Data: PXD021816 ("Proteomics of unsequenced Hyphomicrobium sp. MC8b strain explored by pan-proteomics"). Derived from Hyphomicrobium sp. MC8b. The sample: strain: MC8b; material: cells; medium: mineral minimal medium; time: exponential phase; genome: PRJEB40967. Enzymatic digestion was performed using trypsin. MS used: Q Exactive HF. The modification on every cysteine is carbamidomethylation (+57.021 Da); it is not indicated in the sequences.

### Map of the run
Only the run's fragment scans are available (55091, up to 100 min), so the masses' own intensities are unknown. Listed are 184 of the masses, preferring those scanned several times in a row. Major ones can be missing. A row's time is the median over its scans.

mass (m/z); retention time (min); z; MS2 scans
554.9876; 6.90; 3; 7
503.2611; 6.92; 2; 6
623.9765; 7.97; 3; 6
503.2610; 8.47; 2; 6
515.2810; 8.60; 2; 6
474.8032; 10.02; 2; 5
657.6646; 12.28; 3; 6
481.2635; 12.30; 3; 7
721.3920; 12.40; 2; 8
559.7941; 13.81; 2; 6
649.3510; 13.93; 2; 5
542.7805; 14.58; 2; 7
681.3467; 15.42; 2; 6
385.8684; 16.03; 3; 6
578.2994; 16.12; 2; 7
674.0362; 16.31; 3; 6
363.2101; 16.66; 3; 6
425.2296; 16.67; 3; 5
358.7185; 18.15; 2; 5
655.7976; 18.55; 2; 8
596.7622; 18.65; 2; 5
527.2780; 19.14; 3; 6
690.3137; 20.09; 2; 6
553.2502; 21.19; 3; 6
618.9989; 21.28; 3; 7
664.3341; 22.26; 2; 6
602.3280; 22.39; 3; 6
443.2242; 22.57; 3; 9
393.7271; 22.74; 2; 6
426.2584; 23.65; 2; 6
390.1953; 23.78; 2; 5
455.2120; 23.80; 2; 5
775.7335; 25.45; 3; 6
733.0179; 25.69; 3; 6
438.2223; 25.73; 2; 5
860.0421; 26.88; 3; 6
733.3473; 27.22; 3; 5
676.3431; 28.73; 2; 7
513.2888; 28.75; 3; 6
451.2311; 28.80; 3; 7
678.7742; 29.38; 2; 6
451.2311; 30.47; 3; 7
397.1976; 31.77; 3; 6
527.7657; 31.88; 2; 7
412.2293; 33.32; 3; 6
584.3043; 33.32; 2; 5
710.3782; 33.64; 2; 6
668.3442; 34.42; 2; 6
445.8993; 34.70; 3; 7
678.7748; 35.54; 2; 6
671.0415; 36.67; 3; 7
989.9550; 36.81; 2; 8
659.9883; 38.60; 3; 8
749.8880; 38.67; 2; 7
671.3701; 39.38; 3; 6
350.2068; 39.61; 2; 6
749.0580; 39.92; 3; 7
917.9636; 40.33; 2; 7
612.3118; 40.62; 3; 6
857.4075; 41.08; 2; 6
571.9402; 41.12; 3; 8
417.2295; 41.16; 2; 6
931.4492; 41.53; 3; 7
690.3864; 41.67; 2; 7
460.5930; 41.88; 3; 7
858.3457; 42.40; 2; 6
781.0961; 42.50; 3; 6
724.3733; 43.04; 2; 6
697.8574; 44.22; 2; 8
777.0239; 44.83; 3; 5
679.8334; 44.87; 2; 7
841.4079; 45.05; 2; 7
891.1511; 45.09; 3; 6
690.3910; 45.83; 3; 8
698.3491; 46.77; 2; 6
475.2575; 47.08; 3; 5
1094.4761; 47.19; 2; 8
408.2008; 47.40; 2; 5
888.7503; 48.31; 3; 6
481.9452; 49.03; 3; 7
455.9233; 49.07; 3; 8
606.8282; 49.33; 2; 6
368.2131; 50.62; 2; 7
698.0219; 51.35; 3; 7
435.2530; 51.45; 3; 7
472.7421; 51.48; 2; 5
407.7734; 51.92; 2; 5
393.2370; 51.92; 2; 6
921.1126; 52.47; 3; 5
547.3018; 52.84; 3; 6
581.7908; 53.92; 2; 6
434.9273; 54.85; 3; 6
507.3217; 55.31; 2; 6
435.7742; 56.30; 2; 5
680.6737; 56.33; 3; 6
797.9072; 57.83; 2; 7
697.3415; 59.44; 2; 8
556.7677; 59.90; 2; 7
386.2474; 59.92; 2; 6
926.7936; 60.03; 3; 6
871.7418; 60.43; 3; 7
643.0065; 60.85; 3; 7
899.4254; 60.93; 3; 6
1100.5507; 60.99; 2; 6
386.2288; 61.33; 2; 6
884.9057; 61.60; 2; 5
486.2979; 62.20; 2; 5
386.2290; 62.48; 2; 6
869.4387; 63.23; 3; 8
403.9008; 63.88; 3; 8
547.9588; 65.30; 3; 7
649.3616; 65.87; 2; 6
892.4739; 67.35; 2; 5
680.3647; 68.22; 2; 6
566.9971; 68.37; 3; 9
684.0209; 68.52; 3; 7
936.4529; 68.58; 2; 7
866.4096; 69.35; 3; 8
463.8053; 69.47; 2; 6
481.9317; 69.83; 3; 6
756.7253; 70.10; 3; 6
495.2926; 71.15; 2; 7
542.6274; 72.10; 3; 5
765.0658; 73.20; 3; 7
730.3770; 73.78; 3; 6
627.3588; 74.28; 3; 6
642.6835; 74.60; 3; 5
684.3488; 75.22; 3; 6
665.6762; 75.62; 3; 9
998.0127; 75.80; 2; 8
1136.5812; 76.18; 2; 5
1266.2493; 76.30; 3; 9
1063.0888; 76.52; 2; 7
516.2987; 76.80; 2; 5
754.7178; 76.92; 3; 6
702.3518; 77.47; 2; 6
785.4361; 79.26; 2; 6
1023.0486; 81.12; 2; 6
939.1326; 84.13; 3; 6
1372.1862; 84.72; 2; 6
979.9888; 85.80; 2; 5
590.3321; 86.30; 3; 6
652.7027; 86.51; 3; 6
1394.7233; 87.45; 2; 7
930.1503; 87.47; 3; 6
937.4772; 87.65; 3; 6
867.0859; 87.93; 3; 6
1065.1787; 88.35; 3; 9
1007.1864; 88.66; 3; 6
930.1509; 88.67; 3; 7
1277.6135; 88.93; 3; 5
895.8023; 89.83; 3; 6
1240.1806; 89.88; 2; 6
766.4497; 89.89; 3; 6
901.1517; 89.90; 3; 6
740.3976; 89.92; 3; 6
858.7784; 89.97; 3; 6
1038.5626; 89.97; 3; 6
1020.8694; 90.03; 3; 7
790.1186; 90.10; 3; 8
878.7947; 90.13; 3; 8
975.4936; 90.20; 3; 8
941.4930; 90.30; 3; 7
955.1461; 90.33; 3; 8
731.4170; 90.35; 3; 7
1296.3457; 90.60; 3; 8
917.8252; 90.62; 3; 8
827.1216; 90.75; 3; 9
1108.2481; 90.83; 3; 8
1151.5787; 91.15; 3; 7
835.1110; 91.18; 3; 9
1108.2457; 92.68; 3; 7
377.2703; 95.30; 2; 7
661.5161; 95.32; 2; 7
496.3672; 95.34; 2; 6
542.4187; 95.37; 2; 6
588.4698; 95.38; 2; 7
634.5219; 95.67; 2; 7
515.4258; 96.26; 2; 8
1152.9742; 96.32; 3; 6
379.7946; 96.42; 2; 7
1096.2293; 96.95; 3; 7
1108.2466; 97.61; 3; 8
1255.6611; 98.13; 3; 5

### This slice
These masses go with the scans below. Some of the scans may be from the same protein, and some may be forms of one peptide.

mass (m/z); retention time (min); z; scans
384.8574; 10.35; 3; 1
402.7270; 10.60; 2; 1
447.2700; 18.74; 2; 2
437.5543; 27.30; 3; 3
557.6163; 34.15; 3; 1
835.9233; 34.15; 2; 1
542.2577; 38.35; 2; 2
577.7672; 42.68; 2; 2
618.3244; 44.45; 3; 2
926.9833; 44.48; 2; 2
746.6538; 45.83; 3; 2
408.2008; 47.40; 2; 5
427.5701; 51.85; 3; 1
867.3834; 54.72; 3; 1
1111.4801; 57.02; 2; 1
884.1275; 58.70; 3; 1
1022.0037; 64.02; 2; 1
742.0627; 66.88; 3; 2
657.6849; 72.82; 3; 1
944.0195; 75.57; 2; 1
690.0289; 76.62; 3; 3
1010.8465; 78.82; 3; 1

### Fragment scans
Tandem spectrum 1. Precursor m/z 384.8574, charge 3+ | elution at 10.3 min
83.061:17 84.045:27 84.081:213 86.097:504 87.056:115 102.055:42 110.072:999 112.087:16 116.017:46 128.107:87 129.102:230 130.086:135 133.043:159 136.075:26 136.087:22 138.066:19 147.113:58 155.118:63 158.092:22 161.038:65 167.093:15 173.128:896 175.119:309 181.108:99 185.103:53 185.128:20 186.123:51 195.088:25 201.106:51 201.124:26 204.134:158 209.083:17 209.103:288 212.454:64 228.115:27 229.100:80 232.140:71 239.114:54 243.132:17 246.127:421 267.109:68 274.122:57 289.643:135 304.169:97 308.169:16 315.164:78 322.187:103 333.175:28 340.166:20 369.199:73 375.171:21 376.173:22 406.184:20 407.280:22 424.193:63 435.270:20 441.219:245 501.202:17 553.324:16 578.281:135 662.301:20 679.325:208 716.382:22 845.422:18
Call: SLCLTHHER (95%)
Peak annotations: 84.045 imm(E-18); 86.097 imm(L/I); 102.055 imm(E); 110.072 imm(H); 112.087 imm(R-17); 133.043 imm(C(cam)); 158.092 y1-17; 173.128 a2; 175.119 y1; 201.124 b2; 239.114 internal TH; 246.127 internal LC-28; 267.109 internal HE; 274.122 internal LC; 289.643 y4^2; 340.166 y5^2; 375.171 internal CLT; 376.173 internal THH; 424.193 y3-17; 441.219 y3; 578.281 y4; 662.301 y5-17; 679.325 y5

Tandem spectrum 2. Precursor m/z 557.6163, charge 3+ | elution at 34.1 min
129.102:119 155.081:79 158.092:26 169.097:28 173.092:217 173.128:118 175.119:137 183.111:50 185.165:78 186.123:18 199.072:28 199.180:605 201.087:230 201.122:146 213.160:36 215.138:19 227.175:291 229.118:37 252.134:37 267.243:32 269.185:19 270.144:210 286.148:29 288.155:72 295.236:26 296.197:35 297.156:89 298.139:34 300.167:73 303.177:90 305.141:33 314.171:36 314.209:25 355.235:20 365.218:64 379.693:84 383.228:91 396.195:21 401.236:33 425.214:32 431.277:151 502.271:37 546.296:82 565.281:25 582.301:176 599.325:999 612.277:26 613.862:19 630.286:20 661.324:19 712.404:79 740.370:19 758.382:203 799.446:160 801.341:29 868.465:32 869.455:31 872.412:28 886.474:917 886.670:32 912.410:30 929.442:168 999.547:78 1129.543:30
Call: AEIVESLGNPDDQRK (99%)
Peak annotations: 129.102 y1-18; 173.092 a2; 201.087 b2; 314.171 b3; 379.693 y6^2; 431.277 y3; 546.296 y4; 565.281 y10^2; 661.324 y5; 740.370 y6-18; 758.382 y6; 872.412 y7; 912.410 y8-17; 929.442 y8; 1129.543 y10

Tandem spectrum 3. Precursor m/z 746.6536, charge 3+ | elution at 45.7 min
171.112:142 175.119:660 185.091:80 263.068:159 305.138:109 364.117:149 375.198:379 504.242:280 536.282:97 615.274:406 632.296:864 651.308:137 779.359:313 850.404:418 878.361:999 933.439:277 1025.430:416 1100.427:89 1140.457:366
Call: IGEVHDGAATM(ox)DFMDQEAER (99%)
Peak annotations: 171.112 b2; 175.119 y1; 263.068 internal M(ox)D; 364.117 internal TM(ox)D; 375.198 y3; 504.242 y4; 536.282 b5; 615.274 y5-17; 632.296 y5; 651.308 b6; 779.359 b8; 850.404 b9; 878.361 y7; 933.439 b10-18; 1025.430 y8; 1140.457 y9

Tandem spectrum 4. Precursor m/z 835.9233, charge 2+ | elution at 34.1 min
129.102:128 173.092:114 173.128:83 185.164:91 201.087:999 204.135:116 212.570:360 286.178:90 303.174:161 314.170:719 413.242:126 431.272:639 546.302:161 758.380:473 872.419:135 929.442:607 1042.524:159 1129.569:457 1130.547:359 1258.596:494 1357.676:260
Same neutral mass as scan 2, in a different charge state and at about the same time. The peaks in common include that scan's b2, b3, y3, y4, y6, y7 and y8.
Call: AEIVESLGNPDDQRK (99%)
Peak annotations: 129.102 y1-18; 173.092 a2; 201.087 b2; 286.178 a3; 314.170 b3; 413.242 b4; 431.272 y3; 546.302 y4; 758.380 y6; 872.419 y7; 929.442 y8; 1042.524 y9; 1129.569 y10; 1258.596 y11; 1357.676 y12

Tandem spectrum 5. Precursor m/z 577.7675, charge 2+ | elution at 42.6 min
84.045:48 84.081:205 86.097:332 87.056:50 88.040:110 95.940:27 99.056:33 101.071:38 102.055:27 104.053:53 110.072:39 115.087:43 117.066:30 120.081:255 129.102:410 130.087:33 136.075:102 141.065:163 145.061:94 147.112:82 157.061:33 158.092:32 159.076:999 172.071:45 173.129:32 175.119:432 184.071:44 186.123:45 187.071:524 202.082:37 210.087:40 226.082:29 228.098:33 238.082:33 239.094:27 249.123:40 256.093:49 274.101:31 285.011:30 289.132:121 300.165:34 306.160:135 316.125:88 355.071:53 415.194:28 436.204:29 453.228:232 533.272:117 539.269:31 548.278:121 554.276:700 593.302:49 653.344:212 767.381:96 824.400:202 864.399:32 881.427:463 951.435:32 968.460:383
Call: DASGGNVTFMR (99%)
Peak annotations: 87.056 imm(N); 88.040 a1; 104.053 imm(M); 117.066 internal SG-28; 120.081 imm(F); 145.061 internal SG; 158.092 y1-17; 159.076 a2; 172.071 internal GN; 175.119 y1; 184.071 internal SGG-18; 187.071 b2; 202.082 internal SGG; 249.123 internal TF; 256.093 b3-18; 274.101 b3; 289.132 y2-17; 306.160 y2; 316.125 internal SGGN; 436.204 y3-17; 453.228 y3; 554.276 y4; 653.344 y5; 767.381 y6; 824.400 y7; 864.399 y8-17; 881.427 y8; 951.435 y9-17; 968.460 y9

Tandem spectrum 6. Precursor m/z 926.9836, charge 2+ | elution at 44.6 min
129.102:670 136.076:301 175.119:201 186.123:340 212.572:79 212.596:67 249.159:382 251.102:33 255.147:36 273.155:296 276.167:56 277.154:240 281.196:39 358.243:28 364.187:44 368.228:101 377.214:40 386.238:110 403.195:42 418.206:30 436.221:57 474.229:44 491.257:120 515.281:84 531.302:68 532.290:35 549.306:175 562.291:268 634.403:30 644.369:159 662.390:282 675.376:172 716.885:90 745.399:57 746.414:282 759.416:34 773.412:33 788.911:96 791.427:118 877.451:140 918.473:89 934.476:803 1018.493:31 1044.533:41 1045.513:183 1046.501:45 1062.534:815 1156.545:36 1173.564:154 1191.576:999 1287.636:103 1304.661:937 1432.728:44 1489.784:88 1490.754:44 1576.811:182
Call: IYSGKLEQGMALANTTR (99%)
Peak annotations: 136.076 imm(Y); 175.119 y1; 186.123 internal GK; 249.159 a2; 251.102 internal YS; 255.147 internal SGK-18; 273.155 internal SGK; 276.167 y2; 277.154 b2; 364.187 b3; 377.214 y3; 386.238 internal SGKL; 403.195 b4-18; 436.221 internal YSGK; 474.229 y4-17; 491.257 y4; 549.306 b5; 562.291 y5; 644.369 b6-18; 662.390 b6; 675.376 y6; 716.885 y13^2; 745.399 y14^2; 746.414 y7; 773.412 b7-18; 788.911 y15^2; 791.427 b7; 877.451 y8; 918.473 p-17^2; 934.476 y9; 1044.533 y10-18; 1045.513 y10-17; 1062.534 y10; 1173.564 y11-18; 1191.576 y11; 1287.636 y12-17; 1304.661 y12; 1489.784 y14; 1576.811 y15

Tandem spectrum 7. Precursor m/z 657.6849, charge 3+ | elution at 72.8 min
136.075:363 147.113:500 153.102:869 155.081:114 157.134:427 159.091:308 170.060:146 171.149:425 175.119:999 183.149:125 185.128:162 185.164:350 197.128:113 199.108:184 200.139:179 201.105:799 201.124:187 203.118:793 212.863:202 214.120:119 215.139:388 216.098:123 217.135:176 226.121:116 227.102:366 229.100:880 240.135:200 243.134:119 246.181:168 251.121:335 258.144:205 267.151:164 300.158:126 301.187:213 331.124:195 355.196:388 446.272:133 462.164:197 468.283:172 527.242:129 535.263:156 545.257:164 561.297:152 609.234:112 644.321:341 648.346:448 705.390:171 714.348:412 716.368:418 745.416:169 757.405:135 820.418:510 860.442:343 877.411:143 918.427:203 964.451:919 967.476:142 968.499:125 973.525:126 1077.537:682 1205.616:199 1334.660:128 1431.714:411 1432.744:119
Call: VVPMLPEKISNDLCSLR (99%)
Peak annotations: 171.149 a2; 175.119 y1; 355.196 internal PEK; 535.263 y4; 648.346 y5; 716.368 y12^2; 877.411 y7; 964.451 y8; 1077.537 y9; 1205.616 y10; 1334.660 y11; 1431.714 y12

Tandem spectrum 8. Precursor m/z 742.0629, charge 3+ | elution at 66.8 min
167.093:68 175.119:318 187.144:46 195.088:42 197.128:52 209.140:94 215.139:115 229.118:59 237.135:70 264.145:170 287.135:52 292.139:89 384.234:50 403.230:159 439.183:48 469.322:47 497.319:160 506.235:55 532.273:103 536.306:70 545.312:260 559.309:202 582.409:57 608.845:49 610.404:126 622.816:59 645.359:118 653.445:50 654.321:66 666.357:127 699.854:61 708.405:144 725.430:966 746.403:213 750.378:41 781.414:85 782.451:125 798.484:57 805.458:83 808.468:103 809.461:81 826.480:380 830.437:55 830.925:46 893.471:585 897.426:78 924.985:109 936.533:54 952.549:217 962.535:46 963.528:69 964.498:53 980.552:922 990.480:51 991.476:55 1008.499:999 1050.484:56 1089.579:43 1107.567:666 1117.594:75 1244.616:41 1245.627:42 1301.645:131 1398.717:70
Call: RLNIIDTPGHVDFTIEVER (99%)
Peak annotations: 167.093 internal GH-28; 175.119 y1; 187.144 internal TI-28; 195.088 internal GH; 197.128 internal TI-18; 209.140 internal HV-28; 215.139 internal TI; 229.118 internal ID; 237.135 internal HV; 287.135 y2-17; 292.139 internal PGH; 384.234 b3; 403.230 y3; 469.322 a4; 497.319 b4; 506.235 internal PGHVD; 532.273 y4; 559.309 b10^2; 582.409 a5; 608.845 b11^2; 610.404 b5; 622.816 y10^2; 645.359 y5; 666.357 b12^2; 699.854 y12^2; 708.405 b6-17; 725.430 b6; 746.403 y6; 750.378 y13^2; 781.414 b14-18^2; 798.484 a7; 808.468 b7-18; 826.480 b7; 893.471 y7; 962.535 b9-18; 963.528 b9-17; 980.552 b9; 990.480 y8-18; 991.476 y8-17; 1008.499 y8; 1107.567 y9; 1244.616 y10; 1245.627 y10 13C; 1301.645 y11

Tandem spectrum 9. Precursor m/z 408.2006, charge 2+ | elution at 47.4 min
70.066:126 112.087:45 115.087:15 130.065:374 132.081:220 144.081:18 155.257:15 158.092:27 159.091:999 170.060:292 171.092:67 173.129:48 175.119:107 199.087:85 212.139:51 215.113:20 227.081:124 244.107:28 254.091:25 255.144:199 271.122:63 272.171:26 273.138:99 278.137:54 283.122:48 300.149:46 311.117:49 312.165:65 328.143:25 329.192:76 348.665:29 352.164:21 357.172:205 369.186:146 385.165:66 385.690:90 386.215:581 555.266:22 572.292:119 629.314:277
Call: WGWGGPR (99%)
Peak annotations: 70.066 imm(P); 112.087 imm(R-17); 158.092 y1-17; 159.091 imm(W); 175.119 y1; 244.107 b2; 255.144 y2-17; 272.171 y2; 278.137 y5-17^2; 312.165 y3-17; 329.192 y3; 369.186 y4-17; 386.215 y4; 555.266 y5-17; 572.292 y5; 629.314 y6

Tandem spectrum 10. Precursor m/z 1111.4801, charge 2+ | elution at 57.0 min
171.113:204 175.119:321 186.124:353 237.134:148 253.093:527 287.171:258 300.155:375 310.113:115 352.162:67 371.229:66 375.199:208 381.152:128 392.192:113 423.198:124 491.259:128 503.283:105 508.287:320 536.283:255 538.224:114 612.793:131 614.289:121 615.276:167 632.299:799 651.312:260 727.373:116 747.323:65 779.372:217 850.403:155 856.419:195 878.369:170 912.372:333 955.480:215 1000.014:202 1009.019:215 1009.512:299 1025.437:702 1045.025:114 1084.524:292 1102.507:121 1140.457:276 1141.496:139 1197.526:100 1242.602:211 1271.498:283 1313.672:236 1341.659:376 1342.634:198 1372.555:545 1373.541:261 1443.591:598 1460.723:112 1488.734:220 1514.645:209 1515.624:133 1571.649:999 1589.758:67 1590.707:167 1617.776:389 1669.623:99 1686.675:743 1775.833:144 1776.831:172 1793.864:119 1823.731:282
Against scan 3, this peptide measures about 15.99 Da lighter. The peaks in common include scan 3's b8, b9, y1, y3, y5, y7, y8 and y9.
Call: IGEVHDGAATMDFMDQEAER (99%)
Peak annotations: 171.113 b2; 175.119 y1; 237.134 internal VH; 253.093 internal HD; 300.155 b3; 310.113 internal HDG; 352.162 internal VHD; 375.199 y3; 381.152 internal HDGA; 423.198 internal GEVH; 508.287 a5; 536.283 b5; 614.289 y5-18; 615.276 y5-17; 632.299 y5; 651.312 b6; 747.323 y6; 779.372 b8; 850.403 b9; 878.369 y7; 912.372 y16^2; 1025.437 y8; 1140.457 y9; 1197.526 b12; 1271.498 y10; 1372.555 y11; 1443.591 y12; 1571.649 y14; 1686.675 y15; 1823.731 y16

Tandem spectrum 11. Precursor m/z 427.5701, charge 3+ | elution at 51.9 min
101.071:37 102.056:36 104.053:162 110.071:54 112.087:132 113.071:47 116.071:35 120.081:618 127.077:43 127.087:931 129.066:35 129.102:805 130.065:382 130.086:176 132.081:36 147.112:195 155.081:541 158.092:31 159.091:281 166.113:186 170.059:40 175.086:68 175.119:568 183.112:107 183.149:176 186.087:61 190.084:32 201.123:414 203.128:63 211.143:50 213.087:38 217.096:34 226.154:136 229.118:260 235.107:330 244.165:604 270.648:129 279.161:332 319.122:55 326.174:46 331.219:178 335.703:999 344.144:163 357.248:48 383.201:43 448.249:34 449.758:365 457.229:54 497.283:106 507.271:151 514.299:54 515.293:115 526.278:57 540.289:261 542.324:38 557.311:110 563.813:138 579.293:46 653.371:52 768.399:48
Call: GPLDLDLPERR (99%)
Peak annotations: 102.056 imm(E); 112.087 imm(R-17); 127.087 a2; 155.081 b2; 158.092 y1-17; 166.113 y2^2; 175.119 y1; 183.149 internal PL-28; 201.123 internal LD-28; 211.143 internal PL; 229.118 internal LD; 270.648 y4-17^2; 279.161 y4^2; 331.219 y2; 335.703 y5^2; 344.144 internal DLD; 383.201 internal PER; 449.758 y7^2; 457.229 internal LDLD; 507.271 y8^2; 540.289 y4-17; 557.311 y4; 563.813 y9^2; 653.371 y5-17; 768.399 y6-17

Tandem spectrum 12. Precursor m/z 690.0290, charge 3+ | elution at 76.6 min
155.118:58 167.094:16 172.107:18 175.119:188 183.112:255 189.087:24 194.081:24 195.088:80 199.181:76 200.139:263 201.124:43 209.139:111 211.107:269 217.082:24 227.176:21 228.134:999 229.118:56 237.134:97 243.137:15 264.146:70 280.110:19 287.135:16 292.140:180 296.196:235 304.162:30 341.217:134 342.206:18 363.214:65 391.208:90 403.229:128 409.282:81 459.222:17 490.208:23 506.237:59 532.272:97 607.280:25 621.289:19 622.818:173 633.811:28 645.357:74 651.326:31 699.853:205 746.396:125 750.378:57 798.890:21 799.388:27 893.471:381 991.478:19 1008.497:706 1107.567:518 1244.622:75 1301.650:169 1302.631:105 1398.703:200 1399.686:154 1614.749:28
Against scan 8, this peptide measures about 156.10 Da lighter. Recurring here: that scan's y7, y8, y9, y10, y10^2, y11, y12^2 and y13^2. Moved by the same mass: scan 8's b3 to 228.134 (b2 here), b4 to 341.217 (b3 here).
Call: LNIIDTPGHVDFTIEVER (99%)
Peak annotations: 167.094 internal GH-28; 175.119 y1; 189.087 internal DT-28; 195.088 internal GH; 199.181 internal II-28; 200.139 a2; 201.124 internal ID-28; 209.139 internal HV-28; 211.107 b2-17; 217.082 internal DT; 227.176 internal II; 228.134 b2; 229.118 internal ID; 237.134 internal HV; 287.135 y2-17; 292.140 internal PGH; 304.162 y2; 341.217 b3; 391.208 internal PGHV; 403.229 y3; 506.237 internal PGHVD; 532.272 y4; 622.818 y10^2; 645.357 y5; 651.326 y11^2; 699.853 y12^2; 746.396 y6; 750.378 y13^2; 798.890 y14-18^2; 799.388 y14-18^2 13C; 893.471 y7; 991.478 y8-17; 1008.497 y8; 1107.567 y9; 1244.622 y10; 1301.650 y11; 1398.703 y12

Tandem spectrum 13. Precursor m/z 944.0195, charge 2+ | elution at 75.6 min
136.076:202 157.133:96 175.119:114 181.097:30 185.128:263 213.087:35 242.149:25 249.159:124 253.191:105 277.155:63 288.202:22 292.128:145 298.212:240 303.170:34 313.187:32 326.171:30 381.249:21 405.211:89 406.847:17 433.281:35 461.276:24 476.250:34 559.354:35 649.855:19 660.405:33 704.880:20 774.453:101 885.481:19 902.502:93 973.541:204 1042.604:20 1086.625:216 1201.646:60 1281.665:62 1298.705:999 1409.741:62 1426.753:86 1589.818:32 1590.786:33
Call: LALYQPDIAQNTGTILR (99%)
Peak annotations: 136.076 imm(Y); 157.133 a2; 175.119 y1; 185.128 b2; 213.087 internal PD; 249.159 internal LY-28; 277.155 internal LY; 288.202 y2; 292.128 internal YQ; 298.212 b3; 313.187 internal IAQ; 326.171 internal PDI; 405.211 internal LYQ; 433.281 a4; 461.276 b4; 476.250 internal ALYQ; 559.354 y5; 649.855 y12^2; 660.405 y6; 704.880 y13-18^2; 774.453 y7; 885.481 y8-17; 902.502 y8; 973.541 y9; 1086.625 y10; 1201.646 y11; 1281.665 y12-17; 1298.705 y12; 1409.741 y13-17; 1426.753 y13; 1589.818 y14

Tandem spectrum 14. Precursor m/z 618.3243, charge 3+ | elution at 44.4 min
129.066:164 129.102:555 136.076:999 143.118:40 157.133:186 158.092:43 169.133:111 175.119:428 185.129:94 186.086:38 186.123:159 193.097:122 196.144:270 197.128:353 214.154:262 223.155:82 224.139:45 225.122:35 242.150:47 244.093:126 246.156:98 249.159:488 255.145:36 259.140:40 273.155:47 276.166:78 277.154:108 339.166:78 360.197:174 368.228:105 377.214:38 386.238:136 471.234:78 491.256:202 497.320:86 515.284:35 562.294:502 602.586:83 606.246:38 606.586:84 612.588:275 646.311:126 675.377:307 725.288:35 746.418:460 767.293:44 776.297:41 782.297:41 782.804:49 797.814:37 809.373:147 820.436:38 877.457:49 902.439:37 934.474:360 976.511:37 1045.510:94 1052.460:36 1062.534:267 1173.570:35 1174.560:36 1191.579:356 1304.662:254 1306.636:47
Same neutral mass as scan 6, in a different charge state and at about the same time. Shared peaks include that scan's y5, y6, y7, y8, y9, y10, y11 and y12.
Call: IYSGKLEQGMALANTTR (99%)
Peak annotations: 136.076 imm(Y); 157.133 internal AL-28; 158.092 y1-17; 175.119 y1; 185.129 internal AL; 186.086 internal QG; 186.123 internal GK; 249.159 a2; 255.145 internal SGK-18; 259.140 b2-18; 273.155 internal SGK; 276.166 y2; 277.154 b2; 377.214 y3; 386.238 internal SGKL; 491.256 y4; 562.294 y5; 675.377 y6; 746.418 y7; 877.457 y8; 934.474 y9; 976.511 b9; 1045.510 y10-17; 1062.534 y10; 1173.570 y11-18; 1174.560 y11-17; 1191.579 y11; 1304.662 y12

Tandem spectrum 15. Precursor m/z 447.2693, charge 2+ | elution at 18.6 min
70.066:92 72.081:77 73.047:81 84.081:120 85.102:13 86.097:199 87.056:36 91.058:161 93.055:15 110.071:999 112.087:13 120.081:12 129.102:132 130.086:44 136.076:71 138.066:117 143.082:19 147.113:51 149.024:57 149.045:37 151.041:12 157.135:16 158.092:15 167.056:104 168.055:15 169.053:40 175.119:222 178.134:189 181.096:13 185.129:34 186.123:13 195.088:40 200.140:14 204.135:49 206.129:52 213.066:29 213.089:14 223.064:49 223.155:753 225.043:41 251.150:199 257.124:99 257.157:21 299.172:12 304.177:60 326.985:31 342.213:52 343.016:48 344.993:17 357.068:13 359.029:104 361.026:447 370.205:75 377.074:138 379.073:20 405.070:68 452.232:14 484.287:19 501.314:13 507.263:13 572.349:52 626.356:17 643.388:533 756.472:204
Call: HIAANLVR (99%)
Peak annotations: 72.081 imm(V); 86.097 imm(L/I); 87.056 imm(N); 110.071 imm(H); 112.087 imm(R-17); 143.082 internal AA; 157.135 internal IA-28; 158.092 y1-17; 175.119 y1; 185.129 internal IA; 223.155 a2; 251.150 b2; 257.124 internal AAN; 257.157 y2-17; 299.172 internal ANL; 304.177 b3-18; 370.205 internal IAAN; 484.287 y4-17; 501.314 y4; 507.263 b5; 572.349 y5; 626.356 y6-17; 643.388 y6; 756.472 y7

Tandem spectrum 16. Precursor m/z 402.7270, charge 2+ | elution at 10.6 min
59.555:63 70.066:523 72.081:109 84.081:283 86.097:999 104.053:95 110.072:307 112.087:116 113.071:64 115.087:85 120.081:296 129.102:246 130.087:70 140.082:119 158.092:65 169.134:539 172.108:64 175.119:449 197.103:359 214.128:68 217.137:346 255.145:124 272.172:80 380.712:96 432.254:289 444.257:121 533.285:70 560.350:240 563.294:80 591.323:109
Call: GRFATPR (98%)
Peak annotations: 70.066 imm(P); 112.087 imm(R-17); 120.081 imm(F); 158.092 y1-17; 175.119 y1; 197.103 b2-17; 214.128 b2; 255.145 y2-17; 272.172 y2; 444.257 y4; 533.285 b5; 591.323 y5

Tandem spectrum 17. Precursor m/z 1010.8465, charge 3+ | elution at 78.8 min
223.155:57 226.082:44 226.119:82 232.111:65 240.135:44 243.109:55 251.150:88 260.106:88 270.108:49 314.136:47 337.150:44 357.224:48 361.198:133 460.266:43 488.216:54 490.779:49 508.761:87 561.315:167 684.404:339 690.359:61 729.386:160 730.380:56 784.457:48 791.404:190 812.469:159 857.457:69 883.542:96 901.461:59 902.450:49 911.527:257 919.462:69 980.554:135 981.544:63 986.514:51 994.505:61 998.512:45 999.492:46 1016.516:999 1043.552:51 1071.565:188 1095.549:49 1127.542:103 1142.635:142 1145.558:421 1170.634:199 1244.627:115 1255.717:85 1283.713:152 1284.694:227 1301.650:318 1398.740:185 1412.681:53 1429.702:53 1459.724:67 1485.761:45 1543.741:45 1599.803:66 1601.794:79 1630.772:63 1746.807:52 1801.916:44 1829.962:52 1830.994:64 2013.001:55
Call: SLRVLDGAVCVLDSNQGVEPQTETVWR via the M+2 peak (99%)
Peak annotations: 226.119 internal PQ; 232.111 internal VC-28; 243.109 internal NQ; 260.106 internal VC; 357.224 b3; 361.198 y2; 460.266 y3; 488.216 internal CVLD; 508.761 y8^2; 561.315 y4; 684.404 b6; 690.359 y5; 791.404 y6; 812.469 b8; 901.461 y7-18; 911.527 b9; 919.462 y7; 998.512 y8-18; 999.492 y8-17; 1016.516 y8; 1071.565 b10; 1127.542 y9-18; 1142.635 a11; 1145.558 y9; 1170.634 b11; 1244.627 y10; 1255.717 a12; 1283.713 b12; 1301.650 y11; 1398.740 b13; 1412.681 y12-17; 1429.702 y12; 1485.761 b14; 1543.741 y13; 1599.803 b15; 1630.772 y14; 2013.001 b19

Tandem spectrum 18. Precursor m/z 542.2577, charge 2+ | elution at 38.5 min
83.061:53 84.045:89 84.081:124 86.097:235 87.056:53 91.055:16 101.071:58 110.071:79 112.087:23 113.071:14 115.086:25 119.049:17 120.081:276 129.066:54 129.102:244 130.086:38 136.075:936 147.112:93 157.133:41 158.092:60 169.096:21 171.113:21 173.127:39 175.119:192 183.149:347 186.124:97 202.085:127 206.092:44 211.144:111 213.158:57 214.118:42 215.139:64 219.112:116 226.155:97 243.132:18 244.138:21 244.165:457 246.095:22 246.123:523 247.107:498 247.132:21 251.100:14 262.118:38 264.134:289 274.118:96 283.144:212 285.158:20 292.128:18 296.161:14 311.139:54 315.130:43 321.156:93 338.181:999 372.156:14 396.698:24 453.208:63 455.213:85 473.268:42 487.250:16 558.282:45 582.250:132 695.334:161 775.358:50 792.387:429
Call: QYPIEDYR (99%)
Peak annotations: 84.045 imm(E-18); 86.097 imm(L/I); 101.071 a1; 112.087 imm(R-17); 136.075 imm(Y); 158.092 y1-17; 175.119 y1; 183.149 internal PI-28; 211.144 internal PI; 215.139 internal IE-28; 243.132 internal IE; 264.134 a2; 274.118 b2-18; 292.128 b2; 321.156 y2-17; 338.181 y2; 372.156 b3-17; 396.698 y6^2; 453.208 y3; 455.213 internal PIED; 582.250 y4; 695.334 y5; 775.358 y6-17; 792.387 y6

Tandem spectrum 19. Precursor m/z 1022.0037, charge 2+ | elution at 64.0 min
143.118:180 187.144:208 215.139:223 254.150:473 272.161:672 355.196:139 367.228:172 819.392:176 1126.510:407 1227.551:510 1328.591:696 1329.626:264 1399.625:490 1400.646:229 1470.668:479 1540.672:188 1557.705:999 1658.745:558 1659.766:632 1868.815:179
Call: GITITSAATTCFWTGRDGK (90%)
Peak annotations: 143.118 a2; 187.144 internal IT-28; 215.139 internal IT; 254.150 b3-18; 272.161 b3; 367.228 b4-18; 819.392 y7; 1126.510 y9; 1227.551 y10; 1328.591 y11; 1399.625 y12; 1470.668 y13; 1540.672 y14-17; 1557.705 y14; 1658.745 y15

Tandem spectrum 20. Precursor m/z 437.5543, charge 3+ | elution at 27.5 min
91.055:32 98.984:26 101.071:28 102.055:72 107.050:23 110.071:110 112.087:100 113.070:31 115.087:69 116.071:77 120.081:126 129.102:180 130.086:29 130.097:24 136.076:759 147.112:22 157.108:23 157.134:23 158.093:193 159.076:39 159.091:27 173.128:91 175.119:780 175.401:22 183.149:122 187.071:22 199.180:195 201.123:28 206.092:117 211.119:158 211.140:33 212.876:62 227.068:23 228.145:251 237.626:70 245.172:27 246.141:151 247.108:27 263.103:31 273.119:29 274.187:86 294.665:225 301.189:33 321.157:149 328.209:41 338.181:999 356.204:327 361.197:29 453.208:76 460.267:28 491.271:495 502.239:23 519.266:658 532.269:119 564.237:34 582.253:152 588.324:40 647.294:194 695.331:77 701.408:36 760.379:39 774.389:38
Relative to scan 18, this peptide measures about 227.14 Da heavier. Shared peaks include that scan's y1, y2, y3, y4 and y5. Shifted by that mass: scan 18's b2 to 519.266 (b4 here).
Call: ARQYPIEDYR (99%)
Peak annotations: 101.071 imm(Q); 102.055 imm(E); 112.087 imm(R-17); 136.076 imm(Y); 157.108 y1-18; 158.093 y1-17; 175.119 y1; 211.119 b2-17; 228.145 b2; 321.157 y2-17; 328.209 a3; 338.181 y2; 356.204 b3; 453.208 y3; 491.271 a4; 502.239 b4-17; 519.266 b4; 564.237 y4-18; 582.253 y4; 695.331 y5

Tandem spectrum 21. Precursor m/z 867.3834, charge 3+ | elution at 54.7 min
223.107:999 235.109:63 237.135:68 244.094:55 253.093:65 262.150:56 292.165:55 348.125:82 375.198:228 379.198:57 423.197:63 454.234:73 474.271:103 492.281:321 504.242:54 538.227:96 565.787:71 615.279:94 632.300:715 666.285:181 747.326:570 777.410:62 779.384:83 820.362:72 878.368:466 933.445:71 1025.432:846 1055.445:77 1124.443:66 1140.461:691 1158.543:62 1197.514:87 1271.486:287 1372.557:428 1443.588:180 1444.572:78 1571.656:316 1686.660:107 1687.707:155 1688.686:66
Relative to scan 10, this peptide measures about 378.18 Da heavier. Recurring here: scan 10's y6, y7, y8, y9, y11, y12, y14 and y15.
Call: SYKIGEVHDGAATMDFMDQEAER (99%)
Peak annotations: 223.107 a2; 237.135 internal VH; 244.094 internal DQ; 253.093 internal HD; 292.165 internal YK; 375.198 y3; 379.198 b3; 423.197 internal GEVH; 474.271 b4-18; 492.281 b4; 504.242 y4; 615.279 y5-17; 632.300 y5; 747.326 y6; 777.410 b7; 878.368 y7; 1025.432 y8; 1140.461 y9; 1372.557 y11; 1443.588 y12; 1571.656 y14; 1686.660 y15

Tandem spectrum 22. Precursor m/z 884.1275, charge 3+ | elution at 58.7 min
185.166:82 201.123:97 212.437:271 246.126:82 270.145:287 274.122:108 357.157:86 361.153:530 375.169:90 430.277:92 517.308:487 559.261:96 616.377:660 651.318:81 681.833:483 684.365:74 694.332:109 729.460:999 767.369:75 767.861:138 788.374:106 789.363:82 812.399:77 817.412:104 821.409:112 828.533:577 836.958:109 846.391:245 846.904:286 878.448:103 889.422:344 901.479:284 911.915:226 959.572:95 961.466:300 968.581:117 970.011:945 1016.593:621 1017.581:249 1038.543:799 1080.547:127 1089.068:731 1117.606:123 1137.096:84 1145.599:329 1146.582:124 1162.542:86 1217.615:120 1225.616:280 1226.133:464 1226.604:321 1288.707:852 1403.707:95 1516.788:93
Compared with scan 1, the neutral mass is about 1497.81 Da heavier. Shared peaks include that scan's b2. Moved by the same mass, divided by the ion's charge: scan 1's y4^2 to 1038.543 (y19^2 here), y5^2 to 1089.068 (y20^2 here).
Call: SLCLTHHERLDGNTGMVLVSAAIR (99%)
Peak annotations: 201.123 b2; 246.126 internal LC-28; 274.122 internal LC; 357.157 internal CLT-18; 361.153 b3; 375.169 internal CLT; 430.277 y4; 517.308 y5; 559.261 b9-17^2; 616.377 y6; 681.833 b11^2; 694.332 b6-18; 729.460 y7; 767.369 b13^2; 817.412 y22^3; 828.533 y8; 836.958 y16^2; 846.391 b15^2; 878.448 p-17^3; 901.479 y17^2; 911.915 b16^2; 959.572 y9; 961.466 b17^2; 970.011 y18^2; 1016.593 y10; 1038.543 y19^2; 1080.547 y20-17^2; 1089.068 y20^2; 1137.096 y21-17^2; 1145.599 y21^2; 1146.582 b21^2; 1225.616 y22^2; 1288.707 y13; 1403.707 y14; 1516.788 y15

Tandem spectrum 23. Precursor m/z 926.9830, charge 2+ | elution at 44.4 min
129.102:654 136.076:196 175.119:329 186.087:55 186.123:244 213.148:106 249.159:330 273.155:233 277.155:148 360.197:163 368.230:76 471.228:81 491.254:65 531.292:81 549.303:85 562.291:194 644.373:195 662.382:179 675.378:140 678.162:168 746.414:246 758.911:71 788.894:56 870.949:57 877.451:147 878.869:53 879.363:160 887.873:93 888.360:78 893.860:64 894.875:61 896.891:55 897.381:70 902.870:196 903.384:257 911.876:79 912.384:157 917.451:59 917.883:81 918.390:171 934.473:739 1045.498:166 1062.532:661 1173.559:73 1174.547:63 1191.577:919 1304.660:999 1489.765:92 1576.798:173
The same neutral mass as scan 14, in a different charge state and at about the same time. Shared peaks include that scan's y5, y6, y7, y8, y9, y10, y11 and y12.
Call: IYSGKLEQGMALANTTR (99%)
Peak annotations: 136.076 imm(Y); 175.119 y1; 186.087 internal QG; 186.123 internal GK; 249.159 a2; 273.155 internal SGK; 277.155 b2; 491.254 y4; 531.292 b5-18; 549.303 b5; 562.291 y5; 644.373 b6-18; 662.382 b6; 675.378 y6; 746.414 y7; 788.894 y15^2; 877.451 y8; 917.451 y9-17; 934.473 y9; 1045.498 y10-17; 1062.532 y10; 1173.559 y11-18; 1174.547 y11-17; 1191.577 y11; 1304.660 y12; 1489.765 y14; 1576.798 y15

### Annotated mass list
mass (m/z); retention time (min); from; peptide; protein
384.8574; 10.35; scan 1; SLCLTHHER; Invasion protein IalB, involved in pathogenesis (A0A1I7NV37)
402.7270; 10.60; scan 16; GRFATPR; rnr
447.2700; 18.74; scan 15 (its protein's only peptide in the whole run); HIAANLVR; coaD (rests on one peptide)
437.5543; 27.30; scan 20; ARQYPIEDYR; fusA
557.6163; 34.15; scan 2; AEIVESLGNPDDQRK; rnr
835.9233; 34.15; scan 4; AEIVESLGNPDDQRK; rnr
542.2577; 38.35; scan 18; QYPIEDYR; fusA
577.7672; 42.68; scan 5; DASGGNVTFMR; -
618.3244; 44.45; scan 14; IYSGKLEQGMALANTTR; a variant or close relative of fusA
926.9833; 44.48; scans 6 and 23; IYSGKLEQGMALANTTR; a variant or close relative of fusA
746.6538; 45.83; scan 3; IGEVHDGAATM(ox)DFMDQEAER; fusA
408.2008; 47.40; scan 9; WGWGGPR; -
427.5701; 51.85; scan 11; GPLDLDLPERR; a variant or close relative of rnr
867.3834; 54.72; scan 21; SYKIGEVHDGAATMDFMDQEAER; fusA
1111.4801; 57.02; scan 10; IGEVHDGAATMDFMDQEAER; fusA
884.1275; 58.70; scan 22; SLCLTHHERLDGNTGMVLVSAAIR; Invasion protein IalB, involved in pathogenesis (A0A1I7NV37)
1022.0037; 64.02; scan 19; GITITSAATTCFWTGRDGK; fusA
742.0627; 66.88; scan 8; RLNIIDTPGHVDFTIEVER; fusA
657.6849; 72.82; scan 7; VVPMLPEKISNDLCSLR; rnr
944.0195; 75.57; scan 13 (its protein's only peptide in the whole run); LALYQPDIAQNTGTILR; trmL (rests on one peptide)
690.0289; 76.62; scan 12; LNIIDTPGHVDFTIEVER; fusA
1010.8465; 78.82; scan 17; SLRVLDGAVCVLDSNQGVEPQTETVWR via the M+2 peak; fusA

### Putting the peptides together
- Scans 1 and 22: 2 peptides of Invasion protein IalB, involved in pathogenesis (SAMN04488557_3707, A0A1I7NV37, Hyphomicrobium facile). These scans cover residues 92-115 of its 290 residues.
- Scans 2, 4, 7, 11 and 16: 4 peptides of Ribonuclease R (rnr, A0A1I7N129, Hyphomicrobium facile) or of its close relatives.
- Scans 3, 6, 8, 10, 12, 14, 17, 18, 19, 20, 21 and 23: 9 peptides of Elongation factor G (fusA, N0B7G1, Hyphomicrobium denitrificans) or of its close relatives.